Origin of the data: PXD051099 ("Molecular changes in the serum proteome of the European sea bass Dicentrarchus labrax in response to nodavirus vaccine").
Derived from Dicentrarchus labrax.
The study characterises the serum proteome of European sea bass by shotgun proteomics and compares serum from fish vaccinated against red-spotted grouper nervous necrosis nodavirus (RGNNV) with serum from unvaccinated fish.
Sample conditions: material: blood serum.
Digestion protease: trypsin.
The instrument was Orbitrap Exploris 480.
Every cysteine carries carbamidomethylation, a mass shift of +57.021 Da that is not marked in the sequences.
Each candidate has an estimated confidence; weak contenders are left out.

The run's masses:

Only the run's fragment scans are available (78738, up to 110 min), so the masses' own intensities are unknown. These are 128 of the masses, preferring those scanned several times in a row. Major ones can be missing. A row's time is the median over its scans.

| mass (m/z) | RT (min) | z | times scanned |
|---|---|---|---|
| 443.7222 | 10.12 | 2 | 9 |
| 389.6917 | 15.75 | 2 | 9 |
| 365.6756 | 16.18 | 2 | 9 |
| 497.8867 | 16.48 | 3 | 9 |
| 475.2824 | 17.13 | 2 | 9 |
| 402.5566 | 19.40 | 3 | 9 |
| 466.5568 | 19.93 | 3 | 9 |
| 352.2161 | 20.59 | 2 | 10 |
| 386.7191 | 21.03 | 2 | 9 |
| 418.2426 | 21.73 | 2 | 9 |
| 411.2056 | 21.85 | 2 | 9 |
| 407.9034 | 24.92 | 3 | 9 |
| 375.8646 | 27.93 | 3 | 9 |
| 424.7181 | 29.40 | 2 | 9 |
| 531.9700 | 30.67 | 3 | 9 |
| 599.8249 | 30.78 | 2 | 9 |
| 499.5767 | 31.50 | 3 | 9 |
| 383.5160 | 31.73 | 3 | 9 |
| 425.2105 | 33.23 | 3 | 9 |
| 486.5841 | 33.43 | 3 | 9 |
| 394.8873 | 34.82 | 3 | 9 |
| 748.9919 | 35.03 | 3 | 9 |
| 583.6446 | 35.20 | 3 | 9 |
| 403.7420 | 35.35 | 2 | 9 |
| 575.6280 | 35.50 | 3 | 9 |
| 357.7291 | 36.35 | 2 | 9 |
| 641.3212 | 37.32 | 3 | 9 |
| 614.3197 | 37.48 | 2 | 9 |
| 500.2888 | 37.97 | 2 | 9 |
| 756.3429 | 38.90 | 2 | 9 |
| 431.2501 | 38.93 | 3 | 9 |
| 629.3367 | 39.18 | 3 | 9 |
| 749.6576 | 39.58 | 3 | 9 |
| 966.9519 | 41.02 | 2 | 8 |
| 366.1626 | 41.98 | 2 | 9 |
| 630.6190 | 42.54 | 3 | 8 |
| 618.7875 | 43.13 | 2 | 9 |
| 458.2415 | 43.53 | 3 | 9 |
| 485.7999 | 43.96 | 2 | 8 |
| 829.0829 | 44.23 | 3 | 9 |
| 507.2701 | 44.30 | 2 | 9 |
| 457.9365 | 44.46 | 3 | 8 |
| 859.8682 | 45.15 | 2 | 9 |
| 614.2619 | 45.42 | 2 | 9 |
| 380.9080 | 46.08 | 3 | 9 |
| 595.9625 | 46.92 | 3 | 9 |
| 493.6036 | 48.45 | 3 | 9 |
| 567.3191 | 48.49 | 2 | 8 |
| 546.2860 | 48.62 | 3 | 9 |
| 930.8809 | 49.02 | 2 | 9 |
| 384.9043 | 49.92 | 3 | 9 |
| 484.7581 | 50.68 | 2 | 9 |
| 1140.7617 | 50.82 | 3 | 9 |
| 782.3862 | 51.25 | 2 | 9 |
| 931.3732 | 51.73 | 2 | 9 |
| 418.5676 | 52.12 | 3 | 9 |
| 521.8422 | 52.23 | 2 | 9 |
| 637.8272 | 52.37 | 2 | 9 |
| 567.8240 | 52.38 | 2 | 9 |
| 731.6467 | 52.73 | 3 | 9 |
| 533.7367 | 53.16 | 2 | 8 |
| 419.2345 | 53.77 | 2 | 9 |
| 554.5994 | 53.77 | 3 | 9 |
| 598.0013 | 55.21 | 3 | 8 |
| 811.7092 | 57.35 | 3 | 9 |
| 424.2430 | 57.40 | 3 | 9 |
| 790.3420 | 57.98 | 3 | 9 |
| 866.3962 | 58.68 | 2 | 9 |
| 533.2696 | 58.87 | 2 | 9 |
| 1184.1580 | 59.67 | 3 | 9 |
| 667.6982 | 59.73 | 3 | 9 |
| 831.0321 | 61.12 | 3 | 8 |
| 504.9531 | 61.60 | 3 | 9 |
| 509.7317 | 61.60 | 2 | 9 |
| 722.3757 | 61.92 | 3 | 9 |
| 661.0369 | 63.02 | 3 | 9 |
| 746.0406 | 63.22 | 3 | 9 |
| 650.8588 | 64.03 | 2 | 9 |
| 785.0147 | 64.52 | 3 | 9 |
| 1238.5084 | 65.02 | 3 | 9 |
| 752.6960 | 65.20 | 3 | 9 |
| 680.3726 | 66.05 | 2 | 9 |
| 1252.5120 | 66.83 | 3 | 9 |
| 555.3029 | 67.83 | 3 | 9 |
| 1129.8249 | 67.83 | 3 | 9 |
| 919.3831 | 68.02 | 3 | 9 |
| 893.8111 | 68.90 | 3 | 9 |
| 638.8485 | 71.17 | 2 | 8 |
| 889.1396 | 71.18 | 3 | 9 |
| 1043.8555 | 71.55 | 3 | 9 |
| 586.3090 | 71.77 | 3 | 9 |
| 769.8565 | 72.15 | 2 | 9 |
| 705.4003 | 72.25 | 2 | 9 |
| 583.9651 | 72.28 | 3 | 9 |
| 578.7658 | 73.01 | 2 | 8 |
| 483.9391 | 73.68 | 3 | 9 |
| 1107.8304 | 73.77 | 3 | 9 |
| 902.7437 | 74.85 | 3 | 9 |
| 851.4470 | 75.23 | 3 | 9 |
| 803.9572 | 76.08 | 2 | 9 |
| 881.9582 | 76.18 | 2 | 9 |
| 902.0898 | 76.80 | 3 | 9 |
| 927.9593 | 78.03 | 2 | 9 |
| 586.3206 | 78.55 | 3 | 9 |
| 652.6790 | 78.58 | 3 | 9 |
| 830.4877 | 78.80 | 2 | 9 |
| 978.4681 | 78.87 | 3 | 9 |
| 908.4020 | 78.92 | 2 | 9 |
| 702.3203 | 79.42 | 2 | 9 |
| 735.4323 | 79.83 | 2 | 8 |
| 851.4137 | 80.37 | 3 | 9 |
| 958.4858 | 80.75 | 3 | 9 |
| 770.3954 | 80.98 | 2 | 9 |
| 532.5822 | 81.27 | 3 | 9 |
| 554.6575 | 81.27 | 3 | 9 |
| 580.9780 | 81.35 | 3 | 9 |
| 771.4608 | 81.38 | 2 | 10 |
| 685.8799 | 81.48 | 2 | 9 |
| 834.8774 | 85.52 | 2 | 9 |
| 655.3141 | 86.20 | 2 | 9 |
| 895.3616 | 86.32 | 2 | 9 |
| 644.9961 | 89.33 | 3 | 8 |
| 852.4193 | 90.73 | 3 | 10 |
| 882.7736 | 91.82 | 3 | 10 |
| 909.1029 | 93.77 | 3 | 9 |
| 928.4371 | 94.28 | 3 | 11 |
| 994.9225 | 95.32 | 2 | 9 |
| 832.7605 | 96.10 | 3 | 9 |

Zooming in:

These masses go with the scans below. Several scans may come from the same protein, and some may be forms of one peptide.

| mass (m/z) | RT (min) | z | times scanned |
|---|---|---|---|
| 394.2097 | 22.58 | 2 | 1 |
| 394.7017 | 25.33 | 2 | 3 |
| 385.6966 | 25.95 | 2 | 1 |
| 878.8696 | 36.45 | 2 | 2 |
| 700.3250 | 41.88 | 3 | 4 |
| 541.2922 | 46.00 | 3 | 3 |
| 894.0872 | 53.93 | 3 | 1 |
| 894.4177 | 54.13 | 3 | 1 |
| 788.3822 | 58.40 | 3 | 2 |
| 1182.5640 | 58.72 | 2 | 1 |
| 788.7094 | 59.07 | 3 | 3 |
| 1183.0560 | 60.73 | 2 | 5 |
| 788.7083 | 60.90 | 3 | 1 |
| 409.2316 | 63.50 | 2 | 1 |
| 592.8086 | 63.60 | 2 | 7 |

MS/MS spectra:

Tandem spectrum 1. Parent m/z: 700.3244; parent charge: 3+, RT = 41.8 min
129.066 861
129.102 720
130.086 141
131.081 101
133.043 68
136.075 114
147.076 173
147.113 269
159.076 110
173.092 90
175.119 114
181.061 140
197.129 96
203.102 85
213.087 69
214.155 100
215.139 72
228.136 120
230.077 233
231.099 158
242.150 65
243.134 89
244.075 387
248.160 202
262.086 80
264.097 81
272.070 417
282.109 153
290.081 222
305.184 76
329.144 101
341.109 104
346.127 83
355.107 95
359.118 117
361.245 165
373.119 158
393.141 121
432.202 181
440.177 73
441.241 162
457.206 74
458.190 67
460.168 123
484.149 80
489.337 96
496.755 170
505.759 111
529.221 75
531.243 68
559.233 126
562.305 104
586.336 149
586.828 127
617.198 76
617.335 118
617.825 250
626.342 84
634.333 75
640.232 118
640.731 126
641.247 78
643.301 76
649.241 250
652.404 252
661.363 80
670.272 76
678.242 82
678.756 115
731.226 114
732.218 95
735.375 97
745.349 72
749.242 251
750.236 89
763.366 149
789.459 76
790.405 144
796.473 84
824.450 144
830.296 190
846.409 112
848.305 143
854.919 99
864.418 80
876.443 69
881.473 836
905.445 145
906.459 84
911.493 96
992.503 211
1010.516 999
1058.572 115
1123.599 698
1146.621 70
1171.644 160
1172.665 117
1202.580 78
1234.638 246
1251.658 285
Fragment assignments: 1010.516 y9; 881.473 y8; 129.102 y1-H2O; 1123.599 y10; 272.070 b2-H2O; 1251.658 y11; 147.113 y1; 652.404 y5; 749.242 b6; 617.825 y11-NH3++; 1234.638 y11-NH3; 230.077 int DN; 290.081 b2; 992.503 y9-H2O; 248.160 y2; 830.296 b7-H2O; 496.755 y9-H2O++; 361.245 y3; 441.241 y8++; 373.119 b3-H2O; 231.099 int TE; 905.445 y16++; 824.450 y7; 790.405 y14++; 848.305 b7; 130.086 y1-NH3; 460.168 int TEDN; 393.141 int GGDY; 228.136 int VQ; 617.335 y11-H2O++; 359.118 int EDN; 136.075 Y immonium; 731.226 b6-H2O; 846.409 y15-NH3++; 505.759 y9++; 562.305 y10++; 341.109 int EDN-H2O; 329.144 int DNV; 214.155 int QI-CO; 854.919 y15++; 489.337 y4; 197.129 int LT-H2O; 732.218 b6-NH3; 243.134 int IE; 203.102 int TE-CO; 346.127 int TED; 262.086 a2; 457.206 int DNVQ; 215.139 int LT; 213.087 int TE-H2O; 133.043 C(cam) immonium; 458.190 int EDNV; 242.150 int QI
Possible sequences: {"ECTEDNVQIEGGDYKLTK": 0.99}
Source protein: C3/C5 convertase (LOC127363596, A0A8C4EH92)

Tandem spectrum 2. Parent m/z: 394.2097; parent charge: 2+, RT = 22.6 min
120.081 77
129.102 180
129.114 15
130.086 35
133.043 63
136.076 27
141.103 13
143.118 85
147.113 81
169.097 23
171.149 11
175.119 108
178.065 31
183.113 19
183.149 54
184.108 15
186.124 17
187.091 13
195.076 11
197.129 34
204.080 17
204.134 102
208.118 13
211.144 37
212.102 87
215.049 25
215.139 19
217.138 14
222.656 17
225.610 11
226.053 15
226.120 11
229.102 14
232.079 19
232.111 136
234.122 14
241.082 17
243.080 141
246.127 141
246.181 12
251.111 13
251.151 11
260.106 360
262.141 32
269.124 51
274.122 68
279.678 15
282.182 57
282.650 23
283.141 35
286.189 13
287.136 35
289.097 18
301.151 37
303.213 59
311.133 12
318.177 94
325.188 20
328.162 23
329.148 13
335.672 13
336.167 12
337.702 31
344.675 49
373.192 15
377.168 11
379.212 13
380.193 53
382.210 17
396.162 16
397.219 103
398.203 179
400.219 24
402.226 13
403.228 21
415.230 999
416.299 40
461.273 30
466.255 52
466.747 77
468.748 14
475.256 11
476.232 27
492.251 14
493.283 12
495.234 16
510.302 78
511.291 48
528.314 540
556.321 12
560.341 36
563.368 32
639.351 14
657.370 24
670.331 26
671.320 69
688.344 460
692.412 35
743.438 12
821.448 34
Fragment assignments: 415.230 y4; 528.314 y5; 688.344 y6; 260.106 b2; 129.102 y1-H2O; 398.203 y4-NH3; 246.127 int CL-CO; 232.111 a2; 397.219 y4-H2O; 204.134 y2; 318.177 y3; 212.102 int PN; 147.113 y1; 671.320 y6-NH3; 274.122 int CL; 133.043 C(cam) immonium; 183.149 int LP-CO; 269.124 int PNG; 344.675 y6++; 511.291 y5-NH3; 211.144 int LP; 301.151 y3-NH3; 130.086 y1-NH3; 325.188 int LPN; 186.124 y2-H2O; 382.210 int LPNG; 184.108 int PN-CO; 373.192 b3; 208.118 y4++; 336.167 y6-NH3++
Possible sequences: {"VCLPNGK": 0.99}
Source protein: C3/C5 convertase (LOC127363596, A0A8C4EH92)
Looks chimeric with: ACQEEFIKR/3 at m/z 394.20, with 175.119 y1; 303.213 y2; 416.299 y3; 563.368 y4; 692.412 y5; 821.448 y6

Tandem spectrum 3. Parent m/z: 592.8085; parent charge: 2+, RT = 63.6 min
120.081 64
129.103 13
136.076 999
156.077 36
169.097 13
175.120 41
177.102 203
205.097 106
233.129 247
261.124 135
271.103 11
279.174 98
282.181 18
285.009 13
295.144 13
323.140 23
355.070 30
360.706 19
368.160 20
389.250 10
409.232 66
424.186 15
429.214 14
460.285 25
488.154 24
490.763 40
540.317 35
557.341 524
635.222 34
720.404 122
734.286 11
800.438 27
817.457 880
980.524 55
Fragment assignments: 136.076 Y immonium; 817.457 y7; 557.341 y5; 233.129 int YP-CO; 177.102 a2; 261.124 int YP; 720.404 y6; 205.097 b2; 279.174 y5++; 409.232 y7++; 120.081 F immonium; 980.524 y8; 175.120 y1; 490.763 y8++; 540.317 y5-NH3; 800.438 y7-NH3; 460.285 y4; 368.160 b3; 360.706 y6++; 282.181 int PAL; 424.186 int YPY; 429.214 int PYPA; 169.097 int PA; 389.250 y3
Possible sequences: {"GFYPYPALTR": 0.99}
Source protein: C3/C5 convertase (LOC127363596, A0A8C4EH92)

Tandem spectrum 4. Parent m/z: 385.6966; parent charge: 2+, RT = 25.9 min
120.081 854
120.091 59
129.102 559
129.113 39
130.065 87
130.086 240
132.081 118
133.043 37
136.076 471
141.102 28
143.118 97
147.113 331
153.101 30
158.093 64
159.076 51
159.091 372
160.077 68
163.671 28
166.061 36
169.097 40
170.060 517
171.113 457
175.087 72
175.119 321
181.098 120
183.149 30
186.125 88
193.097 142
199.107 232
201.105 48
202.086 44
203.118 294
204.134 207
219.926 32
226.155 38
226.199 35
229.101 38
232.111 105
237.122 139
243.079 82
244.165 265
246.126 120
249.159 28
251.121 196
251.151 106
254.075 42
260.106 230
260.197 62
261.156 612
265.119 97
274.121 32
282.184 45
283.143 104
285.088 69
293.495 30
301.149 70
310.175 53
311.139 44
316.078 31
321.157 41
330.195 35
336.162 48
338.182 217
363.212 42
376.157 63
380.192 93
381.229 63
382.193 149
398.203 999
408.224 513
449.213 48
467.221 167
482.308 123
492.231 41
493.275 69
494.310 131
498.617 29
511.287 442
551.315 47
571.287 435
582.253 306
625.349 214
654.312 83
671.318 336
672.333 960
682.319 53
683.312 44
Against scan 2, the neutral mass is about 17.03 Da lighter. Shared peaks include that scan's b2, y1 and y2. Moved by the same mass, divided by the ion's charge: that scan's y3 to 301.149, y4 to 398.203, y5 to 511.287, y6 to 671.318, y6++ to 336.162.
Fragment assignments: 398.203 y4; 129.102 y1-H2O; 511.287 y5; 671.318 y6; 147.113 y1; 130.086 y1-NH3; 260.106 b2; 204.134 y2; 232.111 a2; 380.192 y4-H2O; 186.125 y2-H2O; 301.149 y3; 336.162 y6++; 133.043 C(cam) immonium
Possible sequences: {"VCLPN[-17.0265]GK": 0.75}
Source protein: C3/C5 convertase (LOC127363596, A0A8C4EH92), if the peptide is right

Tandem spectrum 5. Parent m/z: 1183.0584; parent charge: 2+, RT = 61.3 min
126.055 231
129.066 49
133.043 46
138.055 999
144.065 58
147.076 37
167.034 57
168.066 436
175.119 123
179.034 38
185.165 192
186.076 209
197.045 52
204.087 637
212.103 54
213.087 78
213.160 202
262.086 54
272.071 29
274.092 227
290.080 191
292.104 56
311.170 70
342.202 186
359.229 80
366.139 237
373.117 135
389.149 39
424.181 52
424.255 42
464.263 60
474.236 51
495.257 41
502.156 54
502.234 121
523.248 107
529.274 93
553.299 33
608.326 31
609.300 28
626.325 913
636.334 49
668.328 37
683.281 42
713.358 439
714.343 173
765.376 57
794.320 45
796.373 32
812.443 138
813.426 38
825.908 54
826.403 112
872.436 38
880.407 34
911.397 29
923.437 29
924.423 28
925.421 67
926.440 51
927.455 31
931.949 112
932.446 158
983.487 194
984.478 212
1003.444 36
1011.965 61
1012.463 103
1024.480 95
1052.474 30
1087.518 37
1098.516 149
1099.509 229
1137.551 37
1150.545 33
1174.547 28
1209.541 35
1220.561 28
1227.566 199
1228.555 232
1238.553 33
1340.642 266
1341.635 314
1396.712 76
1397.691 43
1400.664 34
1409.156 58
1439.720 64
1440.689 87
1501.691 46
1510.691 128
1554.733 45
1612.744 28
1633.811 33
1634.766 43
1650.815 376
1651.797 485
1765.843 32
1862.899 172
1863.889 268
Fragment assignments: 626.325 y5; 713.358 y6; 1650.815 y15; 1341.635 y12 M+1; 1863.889 y17 M+1; 1340.642 y12; 984.478 y9; 213.160 b2; 1227.566 y11; 185.165 a2; 342.202 b3; 1862.899 y17; 932.446 y17++ M+1; 1098.516 y10; 373.117 int CPD; 175.119 y1; 502.234 b4; 826.403 y15++ M+1; 931.949 y17++; 523.248 int PDPNV; 1012.463 y18++ M+1; 1024.480 b9; 529.274 y4; 311.170 int PNV; 925.421 b8; 1439.720 y13; 1011.965 y18++; 825.908 y15++; 424.181 int PDPN; 474.236 a4; 636.334 int PDPNVL; 133.043 C(cam) immonium; 424.255 int PNVL; 389.149 int VEC; 1137.551 b10; 1003.444 y18-NH3++; 1209.541 y11-H2O; 553.299 int PNVLE; 1765.843 y16; 927.455 y8; 923.437 y17-NH3++; 609.300 y5-NH3
Possible sequences: {"IVECPDPNVLENGN[+0.9840]VSPPQER as its M+1 isotope": 0.45, "IVECPDPNVLEN[+0.9840]GNVSPPQER as its M+1 isotope": 0.45}
Source protein: C3/C5 convertase (LOC127363596, A0A8C4EH92)

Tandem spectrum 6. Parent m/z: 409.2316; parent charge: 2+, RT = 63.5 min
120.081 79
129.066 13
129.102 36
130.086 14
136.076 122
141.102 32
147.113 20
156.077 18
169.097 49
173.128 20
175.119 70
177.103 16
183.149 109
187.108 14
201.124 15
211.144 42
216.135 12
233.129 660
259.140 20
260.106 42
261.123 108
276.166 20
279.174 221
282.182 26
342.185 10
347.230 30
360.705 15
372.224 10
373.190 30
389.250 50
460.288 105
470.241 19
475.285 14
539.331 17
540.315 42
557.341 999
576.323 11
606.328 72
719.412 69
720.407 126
Compared with scan 3, the neutral mass is about 367.15 Da lighter. Recurring here: scan 3's y1, y3, y4, y5, y5++, y6 and y6++.
Fragment assignments: 557.341 y5; 233.129 a2; 279.174 y5++; 720.407 y6; 136.076 Y immonium; 261.123 b2; 460.288 y4; 175.119 y1; 389.250 y3; 169.097 int PA; 540.315 y5-NH3; 141.102 int PA-CO; 282.182 int PAL; 276.166 y2; 259.140 y2-NH3; 539.331 y5-H2O; 360.705 y6++; 372.224 y3-NH3
Possible sequences: {"PYPALTR": 0.99}
Source protein: C3/C5 convertase (LOC127363596, A0A8C4EH92)

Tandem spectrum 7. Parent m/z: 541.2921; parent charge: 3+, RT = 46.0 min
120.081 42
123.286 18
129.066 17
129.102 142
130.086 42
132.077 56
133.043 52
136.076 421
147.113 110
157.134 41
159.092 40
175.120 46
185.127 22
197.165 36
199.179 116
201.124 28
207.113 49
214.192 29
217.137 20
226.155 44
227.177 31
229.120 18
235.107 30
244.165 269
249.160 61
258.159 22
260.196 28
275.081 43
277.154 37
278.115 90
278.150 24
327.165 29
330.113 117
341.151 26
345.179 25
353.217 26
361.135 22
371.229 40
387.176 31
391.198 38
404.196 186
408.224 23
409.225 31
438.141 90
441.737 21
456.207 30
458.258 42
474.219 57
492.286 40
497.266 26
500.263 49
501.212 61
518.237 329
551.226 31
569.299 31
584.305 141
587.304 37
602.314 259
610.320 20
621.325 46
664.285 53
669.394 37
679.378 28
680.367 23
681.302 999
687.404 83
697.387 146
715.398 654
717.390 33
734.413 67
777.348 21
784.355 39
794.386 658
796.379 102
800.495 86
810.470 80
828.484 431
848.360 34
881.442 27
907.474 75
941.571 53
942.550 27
Fragment assignments: 681.302 y5; 794.386 y6; 715.398 b7; 828.484 b8; 136.076 Y immonium; 518.237 y4; 244.165 y2; 602.314 b6; 404.196 y3; 697.387 b7-H2O; 129.102 y1-H2O; 584.305 b6-H2O; 199.179 int LL-CO; 147.113 y1; 278.115 int YN; 438.141 int YNC; 687.404 a7; 810.470 b8-H2O; 907.474 y7; 501.212 y4-NH3; 249.160 int IY-CO; 941.571 b9; 133.043 C(cam) immonium; 226.155 y2-H2O; 275.081 int NC; 458.258 b4; 130.086 y1-NH3; 371.229 b3; 391.198 int IYN; 277.154 int IY; 227.177 int LL; 551.226 int IYNC; 214.192 a2; 201.124 int SL; 497.266 b5-H2O; 341.151 y5++; 353.217 b3-H2O; 345.179 int SGSL; 361.135 int ESGS
Possible sequences: {"KLESGSLLIYNCPK": 0.99}
Source protein: C3/C5 convertase (LOC127363596, A0A8C4EH92)
Looks chimeric with: EAM[+15.9949]LEMTLK/2 at m/z 541.27, with 260.196 y2; 492.286 y4; 621.325 y5; 734.413 y6; 881.442 y7

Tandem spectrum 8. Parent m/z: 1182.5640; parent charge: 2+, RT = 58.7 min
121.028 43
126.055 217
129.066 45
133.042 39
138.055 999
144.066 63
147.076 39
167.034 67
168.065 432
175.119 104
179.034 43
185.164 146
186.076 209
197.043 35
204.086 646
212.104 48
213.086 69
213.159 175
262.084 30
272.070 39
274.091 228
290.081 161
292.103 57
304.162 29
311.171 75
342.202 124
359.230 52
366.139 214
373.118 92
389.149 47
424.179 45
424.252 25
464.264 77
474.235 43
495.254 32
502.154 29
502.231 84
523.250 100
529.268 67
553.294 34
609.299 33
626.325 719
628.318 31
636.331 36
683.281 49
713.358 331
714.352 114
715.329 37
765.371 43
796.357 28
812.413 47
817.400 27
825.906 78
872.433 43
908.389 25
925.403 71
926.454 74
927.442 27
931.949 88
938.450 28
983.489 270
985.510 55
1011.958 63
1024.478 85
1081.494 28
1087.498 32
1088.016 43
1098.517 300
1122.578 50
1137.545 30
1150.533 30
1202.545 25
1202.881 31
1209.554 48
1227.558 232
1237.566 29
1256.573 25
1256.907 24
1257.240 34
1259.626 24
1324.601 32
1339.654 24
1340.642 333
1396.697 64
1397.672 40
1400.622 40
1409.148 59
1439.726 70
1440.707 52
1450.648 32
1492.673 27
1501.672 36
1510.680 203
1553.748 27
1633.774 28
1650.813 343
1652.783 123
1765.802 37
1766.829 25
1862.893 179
Fragment assignments: 626.325 y5; 1650.813 y15; 1340.642 y12; 713.358 y6; 1098.517 y10; 983.489 y9; 1227.558 y11; 1862.893 y17; 213.159 b2; 290.081 int EC; 185.164 a2; 342.202 b3; 175.119 y1; 523.250 int PDPNV; 373.118 int CPD; 931.949 y17++; 1024.478 b9; 502.231 b4; 825.906 y15++; 311.171 int PNV; 926.454 y8; 925.403 b8; 1439.726 y13; 213.086 int PD; 529.268 y4; 1011.958 y18++; 212.104 int PN; 1209.554 y11-H2O; 812.413 y7; 389.149 int VEC; 424.179 int PDPN; 474.235 a4; 133.042 C(cam) immonium; 272.070 int EC-H2O; 636.331 int PDPNVL; 553.294 int PNVLE; 609.299 y5-NH3; 262.084 int EC-CO; 1137.545 b10; 304.162 y2; 1633.774 b15-H2O; 1081.494 y10-NH3; 817.400 y15-NH3++; 1553.748 y14; 424.252 int PNVL; 908.389 b8-NH3
Possible sequences: {"IVECPDPNVLEN[+0.9840]GNVSPPQER": 0.99}
Source protein: C3/C5 convertase (LOC127363596, A0A8C4EH92)

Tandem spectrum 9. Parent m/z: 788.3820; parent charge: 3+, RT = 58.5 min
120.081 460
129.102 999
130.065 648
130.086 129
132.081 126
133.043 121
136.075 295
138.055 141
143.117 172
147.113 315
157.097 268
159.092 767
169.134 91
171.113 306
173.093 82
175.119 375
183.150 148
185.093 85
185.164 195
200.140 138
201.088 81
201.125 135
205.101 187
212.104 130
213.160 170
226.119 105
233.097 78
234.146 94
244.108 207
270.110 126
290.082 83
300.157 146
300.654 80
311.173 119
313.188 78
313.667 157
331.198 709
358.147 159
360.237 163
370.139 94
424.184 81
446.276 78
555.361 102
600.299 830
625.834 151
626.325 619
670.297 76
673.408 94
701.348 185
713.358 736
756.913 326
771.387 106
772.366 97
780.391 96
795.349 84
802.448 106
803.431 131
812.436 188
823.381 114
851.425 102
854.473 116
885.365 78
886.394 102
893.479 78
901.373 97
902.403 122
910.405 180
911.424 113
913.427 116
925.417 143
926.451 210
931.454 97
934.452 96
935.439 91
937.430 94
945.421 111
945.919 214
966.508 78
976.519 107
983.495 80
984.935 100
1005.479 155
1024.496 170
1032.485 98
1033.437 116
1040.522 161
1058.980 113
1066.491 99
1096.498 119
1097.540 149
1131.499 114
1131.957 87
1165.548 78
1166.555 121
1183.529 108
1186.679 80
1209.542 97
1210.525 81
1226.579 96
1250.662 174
Compared with scan 8, this peptide measures about 0.99 Da lighter. Shared peaks include that scan's b2, b8, b9, y1, y5, y6, y8 and y9. Shifted by that mass, divided by the ion's charge: scan 8's y10 to 1097.540, y11 to 1226.579, y17++ to 931.454.
Fragment assignments: 713.358 y6; 626.325 y5; 175.119 y1; 926.451 y8; 185.164 a2; 812.436 y7; 213.160 b2; 1024.496 b9; 313.667 y5++; 1097.540 y10; 925.417 b8; 133.043 C(cam) immonium; 931.454 y17++; 1209.542 y11-NH3; 1226.579 y11; 983.495 y9
Possible sequences: {"IVECPDPNVLENGNVSPPQER": 0.99}
Source protein: C3/C5 convertase (LOC127363596, A0A8C4EH92)

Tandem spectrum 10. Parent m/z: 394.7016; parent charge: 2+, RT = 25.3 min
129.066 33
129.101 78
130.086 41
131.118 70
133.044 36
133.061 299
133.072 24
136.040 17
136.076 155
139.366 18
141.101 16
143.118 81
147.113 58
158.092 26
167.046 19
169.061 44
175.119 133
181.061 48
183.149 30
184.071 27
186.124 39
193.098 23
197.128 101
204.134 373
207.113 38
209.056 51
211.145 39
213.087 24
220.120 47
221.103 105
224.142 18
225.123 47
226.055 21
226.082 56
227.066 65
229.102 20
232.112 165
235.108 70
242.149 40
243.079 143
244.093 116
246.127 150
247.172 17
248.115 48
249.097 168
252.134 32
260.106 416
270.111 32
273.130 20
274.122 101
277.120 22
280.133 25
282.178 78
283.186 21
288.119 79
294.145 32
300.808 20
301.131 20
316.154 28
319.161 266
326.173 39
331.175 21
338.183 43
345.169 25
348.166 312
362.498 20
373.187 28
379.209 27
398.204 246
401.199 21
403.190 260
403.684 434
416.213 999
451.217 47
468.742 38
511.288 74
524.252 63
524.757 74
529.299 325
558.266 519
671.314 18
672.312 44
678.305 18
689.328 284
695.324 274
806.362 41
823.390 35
Compared with scan 2, the neutral mass is about 0.98 Da heavier. The peaks in common include that scan's b2, b3, y1 and y2. Moved by the same mass, divided by the ion's charge: scan 2's y3 to 319.161, y4 to 416.213, y5 to 529.299, y6 to 689.328, y6++ to 345.169.
Fragment assignments: 416.213 y4; 260.106 b2; 204.134 y2; 529.299 y5; 689.328 y6; 319.161 y3; 398.204 y4-H2O; 232.112 a2; 129.101 y1-H2O; 147.113 y1; 130.086 y1-NH3; 326.173 int LPN[+0.9840]; 186.124 y2-H2O; 133.044 C(cam) immonium; 373.187 b3; 345.169 y6++
Possible sequences: {"VCLPN[+0.9840]GK": 0.99}
Source protein: C3/C5 convertase (LOC127363596, A0A8C4EH92)

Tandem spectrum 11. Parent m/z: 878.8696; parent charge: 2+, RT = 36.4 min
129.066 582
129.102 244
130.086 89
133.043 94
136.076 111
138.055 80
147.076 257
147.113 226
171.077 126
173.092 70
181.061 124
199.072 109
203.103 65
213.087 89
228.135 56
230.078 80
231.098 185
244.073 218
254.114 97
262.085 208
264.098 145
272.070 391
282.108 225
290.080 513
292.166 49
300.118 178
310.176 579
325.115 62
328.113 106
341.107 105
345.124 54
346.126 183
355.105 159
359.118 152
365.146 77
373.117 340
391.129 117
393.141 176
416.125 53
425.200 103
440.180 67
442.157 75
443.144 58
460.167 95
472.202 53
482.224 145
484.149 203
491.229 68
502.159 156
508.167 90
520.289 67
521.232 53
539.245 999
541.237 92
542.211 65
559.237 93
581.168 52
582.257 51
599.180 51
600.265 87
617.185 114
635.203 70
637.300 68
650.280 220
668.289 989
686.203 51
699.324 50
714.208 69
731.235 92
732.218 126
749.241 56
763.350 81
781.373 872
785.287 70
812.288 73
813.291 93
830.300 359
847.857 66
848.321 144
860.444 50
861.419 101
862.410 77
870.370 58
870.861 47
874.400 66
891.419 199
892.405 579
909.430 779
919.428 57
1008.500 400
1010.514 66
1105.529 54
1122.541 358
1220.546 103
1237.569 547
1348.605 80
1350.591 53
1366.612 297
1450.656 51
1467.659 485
Relative to scan 1, the neutral mass is about 342.23 Da lighter. Shared peaks include scan 1's b2, b6 and y1. Shifted by that mass: that scan's y5 to 310.176 (y2 here), y7 to 482.224 (y4 here), y8 to 539.245 (y5 here), y9 to 668.289 (y6 here), y10 to 781.373 (y7 here).
Fragment assignments: 539.245 y5; 668.289 y6; 781.373 y7; 909.430 y8; 892.405 y8-NH3; 310.176 y2; 1237.569 y11; 290.080 b2; 1467.659 y13; 1008.500 y9; 272.070 b2-H2O; 830.300 b7-H2O; 1122.541 y10; 373.117 b3-H2O; 1366.612 y12; 129.102 y1-H2O; 147.113 y1; 650.280 y6-H2O; 262.085 a2; 891.419 y8-H2O; 231.098 int TE; 346.126 int TED; 393.141 int GGDY; 502.159 b4-H2O; 359.118 int EDN; 482.224 y4; 732.218 b6-NH3; 391.129 b3; 617.185 b5-H2O; 136.076 Y immonium; 328.113 int TED-H2O; 341.107 int EDN-H2O; 1220.546 y11-NH3; 425.200 y3; 460.167 int TEDN; 133.043 C(cam) immonium; 731.235 b6-H2O; 130.086 y1-NH3; 213.087 int TE-H2O; 1348.605 y12-H2O; 230.078 int DN; 635.203 b5; 203.103 int TE-CO; 749.241 b6; 228.135 int VQ; 521.232 y5-H2O; 292.166 y2-H2O
Possible sequences: {"ECTEDNVQIEGGDYK": 0.99}
Source protein: C3/C5 convertase (LOC127363596, A0A8C4EH92)

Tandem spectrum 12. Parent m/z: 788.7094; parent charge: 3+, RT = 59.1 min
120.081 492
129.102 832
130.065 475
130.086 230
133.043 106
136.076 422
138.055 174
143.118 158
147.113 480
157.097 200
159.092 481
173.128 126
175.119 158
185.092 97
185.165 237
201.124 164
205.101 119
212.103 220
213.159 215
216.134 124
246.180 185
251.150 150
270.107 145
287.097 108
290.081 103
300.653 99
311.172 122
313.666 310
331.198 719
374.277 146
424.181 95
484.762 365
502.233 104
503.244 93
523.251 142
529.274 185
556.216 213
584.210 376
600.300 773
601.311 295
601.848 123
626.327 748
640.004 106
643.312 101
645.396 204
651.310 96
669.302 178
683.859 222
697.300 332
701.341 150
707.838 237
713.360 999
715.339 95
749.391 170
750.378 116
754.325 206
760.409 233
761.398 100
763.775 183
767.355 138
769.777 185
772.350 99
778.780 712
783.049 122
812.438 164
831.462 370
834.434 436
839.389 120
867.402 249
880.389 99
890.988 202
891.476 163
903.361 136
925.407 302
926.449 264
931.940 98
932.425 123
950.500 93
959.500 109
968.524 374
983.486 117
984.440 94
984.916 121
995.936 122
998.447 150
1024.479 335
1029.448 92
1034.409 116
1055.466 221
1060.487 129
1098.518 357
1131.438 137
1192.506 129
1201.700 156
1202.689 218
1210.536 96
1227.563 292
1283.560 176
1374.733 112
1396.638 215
The same neutral mass as scan 8, at another charge and at about the same time. Shared peaks include that scan's y1, y4, y5, y6, y9, y10, y11 and y17++.
Fragment assignments: 713.360 y6; 626.327 y5; 1098.518 y10; 1024.479 b9; 313.666 y5++; 925.407 b8; 1227.563 y11; 185.165 a2; 213.159 b2; 529.274 y4; 812.438 y7; 175.119 y1; 523.251 int PDPNV; 311.172 int PNV; 983.486 y9; 287.097 int N[+0.9840]GN; 133.043 C(cam) immonium; 502.233 b4; 931.940 y17++; 1210.536 y11-NH3; 424.181 int PDPN
Possible sequences: {"IVECPDPNVLEN[+0.9840]GNVSPPQER": 0.95}
Source protein: C3/C5 convertase (LOC127363596, A0A8C4EH92)

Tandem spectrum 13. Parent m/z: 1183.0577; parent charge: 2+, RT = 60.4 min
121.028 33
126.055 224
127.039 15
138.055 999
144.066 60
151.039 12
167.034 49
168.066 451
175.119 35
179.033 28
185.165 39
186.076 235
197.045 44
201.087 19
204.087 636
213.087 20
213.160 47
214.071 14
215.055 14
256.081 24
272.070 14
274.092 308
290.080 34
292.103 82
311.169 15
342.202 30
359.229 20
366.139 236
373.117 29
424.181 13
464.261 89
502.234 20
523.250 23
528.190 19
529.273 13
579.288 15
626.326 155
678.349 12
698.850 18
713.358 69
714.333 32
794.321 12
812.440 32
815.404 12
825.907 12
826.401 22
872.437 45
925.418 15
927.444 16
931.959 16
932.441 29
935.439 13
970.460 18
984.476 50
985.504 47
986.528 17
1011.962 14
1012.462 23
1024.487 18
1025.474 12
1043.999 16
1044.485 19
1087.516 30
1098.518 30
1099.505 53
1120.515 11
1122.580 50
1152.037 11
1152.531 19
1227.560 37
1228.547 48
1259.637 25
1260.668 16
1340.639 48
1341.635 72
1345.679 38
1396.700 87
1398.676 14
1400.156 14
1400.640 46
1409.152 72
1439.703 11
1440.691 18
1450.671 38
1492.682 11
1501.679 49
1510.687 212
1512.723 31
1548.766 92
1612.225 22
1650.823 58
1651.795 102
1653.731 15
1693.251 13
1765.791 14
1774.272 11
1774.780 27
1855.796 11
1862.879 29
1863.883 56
Fragment assignments: 626.326 y5; 1341.635 y12 M+1; 713.358 y6; 1650.823 y15; 1863.883 y17 M+1; 984.476 y9; 1340.639 y12; 213.160 b2; 185.165 a2; 1227.560 y11; 175.119 y1; 1098.518 y10; 342.202 b3; 1862.879 y17; 1012.462 y18++ M+1; 502.234 b4; 1024.487 b9; 925.418 b8; 1011.962 y18++; 529.273 y4; 825.907 y15++; 1439.703 y13
Possible sequences: {"IVECPDPNVLENGN[+0.9840]VSPPQER as its M+1 isotope": 0.70}
Source protein: C3/C5 convertase (LOC127363596, A0A8C4EH92), if the peptide is right

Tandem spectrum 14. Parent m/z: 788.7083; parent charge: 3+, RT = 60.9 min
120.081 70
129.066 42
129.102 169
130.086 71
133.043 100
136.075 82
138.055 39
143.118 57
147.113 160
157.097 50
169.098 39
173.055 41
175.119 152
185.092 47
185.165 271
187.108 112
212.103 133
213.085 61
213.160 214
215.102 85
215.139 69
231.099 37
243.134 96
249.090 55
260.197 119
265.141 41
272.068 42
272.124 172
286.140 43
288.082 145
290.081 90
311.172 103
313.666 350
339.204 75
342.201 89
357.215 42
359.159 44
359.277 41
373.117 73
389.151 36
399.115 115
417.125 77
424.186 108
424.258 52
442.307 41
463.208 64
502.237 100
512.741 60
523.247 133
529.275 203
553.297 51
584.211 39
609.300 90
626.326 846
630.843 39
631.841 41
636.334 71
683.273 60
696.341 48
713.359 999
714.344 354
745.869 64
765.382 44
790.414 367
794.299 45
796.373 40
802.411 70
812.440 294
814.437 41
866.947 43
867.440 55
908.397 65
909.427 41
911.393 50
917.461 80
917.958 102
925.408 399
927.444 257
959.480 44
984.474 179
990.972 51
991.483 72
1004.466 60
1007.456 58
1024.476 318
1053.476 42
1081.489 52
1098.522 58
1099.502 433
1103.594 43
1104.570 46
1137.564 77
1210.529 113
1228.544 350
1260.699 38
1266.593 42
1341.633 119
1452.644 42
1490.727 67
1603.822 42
Same precursor as scan 12, but 2 min later. A modification may sit on another residue here, which would move the fragments between the two sites. The peaks in common include that scan's b8, b9, y1, y4, y5, y5++, y6 and y10.
Fragment assignments: 713.359 y6; 626.326 y5; 925.408 b8; 313.666 y5++; 1024.476 b9; 185.165 a2; 927.444 y8; 213.160 b2; 529.275 y4; 984.474 y9; 272.124 int GN[+0.9840]V; 175.119 y1; 212.103 int PN; 1210.529 y11-NH3; 187.108 int VS; 424.186 int PDPN; 311.172 int PNV; 133.043 C(cam) immonium; 502.237 b4; 243.134 int LE; 290.081 int EC; 609.300 y5-NH3; 342.201 b3; 215.102 int N[+0.9840]V; 1137.564 b10; 373.117 int CPD; 636.334 int PDPNVL; 215.139 int LE-CO; 213.085 int PD; 1007.456 b9-NH3; 1098.522 y10; 424.258 int PNVL; 1081.489 y10-NH3; 553.297 int PNVLE; 157.097 int SP-CO; 696.341 y6-NH3; 185.092 int SP; 359.159 int GN[+0.9840]VS; 272.068 int EC-H2O; 1266.593 b11; 173.055 int GN[+0.9840]; 909.427 y8-H2O; 265.141 y4++; 169.098 int VS-H2O; 389.151 int VEC
Possible sequences: {"IVECPDPNVLENGN[+0.9840]VSPPQER": 0.99}
Source protein: C3/C5 convertase (LOC127363596, A0A8C4EH92)

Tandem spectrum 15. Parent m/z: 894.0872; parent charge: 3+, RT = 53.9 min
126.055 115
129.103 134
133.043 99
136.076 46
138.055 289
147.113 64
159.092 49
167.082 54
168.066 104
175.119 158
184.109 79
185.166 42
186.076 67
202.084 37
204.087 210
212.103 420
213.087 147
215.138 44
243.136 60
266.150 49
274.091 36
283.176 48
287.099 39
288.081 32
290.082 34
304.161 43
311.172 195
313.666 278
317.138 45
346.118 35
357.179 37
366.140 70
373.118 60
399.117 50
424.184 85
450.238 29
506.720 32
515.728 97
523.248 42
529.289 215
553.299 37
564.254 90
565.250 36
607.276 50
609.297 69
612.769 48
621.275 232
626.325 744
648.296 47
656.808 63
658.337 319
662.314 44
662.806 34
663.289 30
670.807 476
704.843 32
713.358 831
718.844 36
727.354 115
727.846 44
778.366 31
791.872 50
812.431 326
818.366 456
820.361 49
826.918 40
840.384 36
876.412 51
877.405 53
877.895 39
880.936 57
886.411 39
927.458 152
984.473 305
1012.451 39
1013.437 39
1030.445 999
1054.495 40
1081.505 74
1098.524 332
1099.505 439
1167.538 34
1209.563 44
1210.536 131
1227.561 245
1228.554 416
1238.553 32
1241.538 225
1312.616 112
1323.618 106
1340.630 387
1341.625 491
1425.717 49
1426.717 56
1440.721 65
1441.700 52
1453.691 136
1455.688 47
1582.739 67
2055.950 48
Relative to scan 8, the neutral mass is about 316.13 Da heavier. Recurring here: that scan's y1, y2, y5, y6, y7, y10 and y11. Moved by the same mass: scan 8's b2 to 529.289 (b4 here), b3 to 658.337 (b5 here), b4 to 818.366 (b6 here), b8 to 1241.538 (b10 here), b10 to 1453.691 (b12 here).
Fragment assignments: 1030.445 b8; 713.358 y6; 626.325 y5; 670.807 b11++; 818.366 b6; 212.103 int PN; 1340.630 precursor++; 1098.524 y10; 812.431 y7; 658.337 b5; 984.473 y9; 313.666 y5++; 1227.561 y11; 621.275 b10++; 1241.538 b10; 529.289 b4; 311.172 int PNV; 175.119 y1; 927.458 y8; 213.087 int PD; 1453.691 b12; 1210.536 y11-NH3; 727.354 b12++; 1323.618 y12-NH3; 133.043 a1; 515.728 b8++; 564.254 b9++; 424.184 int PDPN; 184.109 int PN-CO; 1081.505 y10-NH3; 609.297 y5-NH3; 1582.739 b13; 243.136 int LE; 373.118 int CPD; 877.405 b15++; 791.872 b13++; 612.769 b10-NH3++; 317.138 b2; 1209.563 y11-H2O; 215.138 int LE-CO; 662.314 y12-NH3++; 304.161 y2; 523.248 int PDPNV; 287.099 int NGN[+0.9840]; 357.179 y6++; 553.299 int PNVLE; 840.384 b14-NH3++; 718.844 b12-NH3++; 290.082 int EC; 506.720 b8-H2O++
Possible sequences: {"CRIVECPDPNVLENGN[+0.9840]VSPPQER": 0.99}
Source protein: C3/C5 convertase (LOC127363596, A0A8C4EH92)

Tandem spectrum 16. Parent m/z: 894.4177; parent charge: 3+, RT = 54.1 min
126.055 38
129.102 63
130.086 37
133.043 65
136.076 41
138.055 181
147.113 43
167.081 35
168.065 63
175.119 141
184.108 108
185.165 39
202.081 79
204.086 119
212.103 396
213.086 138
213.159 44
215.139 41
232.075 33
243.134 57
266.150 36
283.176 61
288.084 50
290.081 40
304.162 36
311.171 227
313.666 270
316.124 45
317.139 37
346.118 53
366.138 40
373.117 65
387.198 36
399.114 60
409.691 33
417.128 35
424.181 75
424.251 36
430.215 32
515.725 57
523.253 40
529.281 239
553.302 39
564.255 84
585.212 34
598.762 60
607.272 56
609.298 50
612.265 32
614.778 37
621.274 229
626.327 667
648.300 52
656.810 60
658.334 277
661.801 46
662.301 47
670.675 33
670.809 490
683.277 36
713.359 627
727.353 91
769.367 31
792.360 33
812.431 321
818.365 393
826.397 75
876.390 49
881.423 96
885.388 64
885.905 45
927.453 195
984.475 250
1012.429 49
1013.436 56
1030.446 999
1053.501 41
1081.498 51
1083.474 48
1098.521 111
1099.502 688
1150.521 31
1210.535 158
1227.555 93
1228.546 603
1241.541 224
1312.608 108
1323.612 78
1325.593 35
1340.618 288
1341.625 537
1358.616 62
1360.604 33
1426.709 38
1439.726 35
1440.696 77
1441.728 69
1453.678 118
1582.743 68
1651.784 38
Fragment assignments: 1030.446 b8; 626.327 y5; 713.359 y6; 1341.625 b11 M+1; 670.809 b11++; 212.103 int PN; 818.365 b6; 812.431 y7; 1340.618 b11; 658.334 b5; 313.666 y5++; 984.475 y9; 621.274 b10++; 311.171 int PNV; 1241.541 b10; 927.453 y8; 1210.535 y11-NH3; 175.119 y1; 213.086 int PD; 1453.678 b12; 1098.521 y10; 184.108 int PN-CO; 1312.608 a11; 1227.555 y11; 727.353 b12++; 564.255 b9++; 1323.612 y12-NH3; 424.181 int PDPN; 1582.743 b13; 133.043 a1; 373.117 int CPD; 243.134 int LE; 515.725 b8++; 1013.436 b8-H2O M+1; 1081.498 y10-NH3; 609.298 y5-NH3; 1012.429 b8-H2O; 662.301 b11-NH3++; 661.801 b11-H2O++; 213.159 int IV; 215.139 int LE-CO; 523.253 int PDPNV; 290.081 int EC; 185.165 int IV-CO; 553.302 int PNVLE; 317.139 b2; 304.162 y2; 1439.726 y13; 409.691 b6++; 612.265 b10-H2O++
Possible sequences: {"CRIVECPDPNVLENGN[+0.9840]VSPPQER as its M+1 isotope": 0.90}
Source protein: C3/C5 convertase (LOC127363596, A0A8C4EH92)

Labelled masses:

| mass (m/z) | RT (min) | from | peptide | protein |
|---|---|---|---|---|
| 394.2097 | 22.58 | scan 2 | VCLPNGK | C3/C5 convertase (A0A8C4EH92) |
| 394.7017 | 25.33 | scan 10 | VCLPN[+0.9840]GK | C3/C5 convertase (A0A8C4EH92) |
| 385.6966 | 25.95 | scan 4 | VCLPN[-17.0265]GK (uncertain) | C3/C5 convertase (A0A8C4EH92), if the peptide is right |
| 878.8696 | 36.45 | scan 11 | ECTEDNVQIEGGDYK | C3/C5 convertase (A0A8C4EH92) |
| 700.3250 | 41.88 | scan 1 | ECTEDNVQIEGGDYKLTK | C3/C5 convertase (A0A8C4EH92) |
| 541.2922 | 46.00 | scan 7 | KLESGSLLIYNCPK | C3/C5 convertase (A0A8C4EH92) |
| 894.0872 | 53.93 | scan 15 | CRIVECPDPNVLENGN[+0.9840]VSPPQER | C3/C5 convertase (A0A8C4EH92) |
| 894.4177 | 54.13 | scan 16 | CRIVECPDPNVLENGN[+0.9840]VSPPQER as its M+1 isotope | C3/C5 convertase (A0A8C4EH92) |
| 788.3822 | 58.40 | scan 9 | IVECPDPNVLENGNVSPPQER | C3/C5 convertase (A0A8C4EH92) |
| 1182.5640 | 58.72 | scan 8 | IVECPDPNVLEN[+0.9840]GNVSPPQER | C3/C5 convertase (A0A8C4EH92) |
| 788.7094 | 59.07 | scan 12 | IVECPDPNVLEN[+0.9840]GNVSPPQER | C3/C5 convertase (A0A8C4EH92) |
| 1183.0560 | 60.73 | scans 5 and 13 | IVECPDPNVLENGN[+0.9840]VSPPQER as its M+1 isotope (uncertain) | C3/C5 convertase (A0A8C4EH92), if the peptide is right |
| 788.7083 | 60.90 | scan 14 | IVECPDPNVLENGN[+0.9840]VSPPQER | C3/C5 convertase (A0A8C4EH92) |
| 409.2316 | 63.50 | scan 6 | PYPALTR | C3/C5 convertase (A0A8C4EH92) |
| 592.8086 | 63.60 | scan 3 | GFYPYPALTR | C3/C5 convertase (A0A8C4EH92) |

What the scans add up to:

- Scans 1, 2, 3, 5, 6, 7, 8, 9, 10, 11, 12, 14, 15 and 16: 8 peptides of C3/C5 convertase (LOC127363596, A0A8C4EH92). These scans cover residues 44-85, 105-127 and 151-157 of its 775 residues. Scans 4 and 13 may belong here too.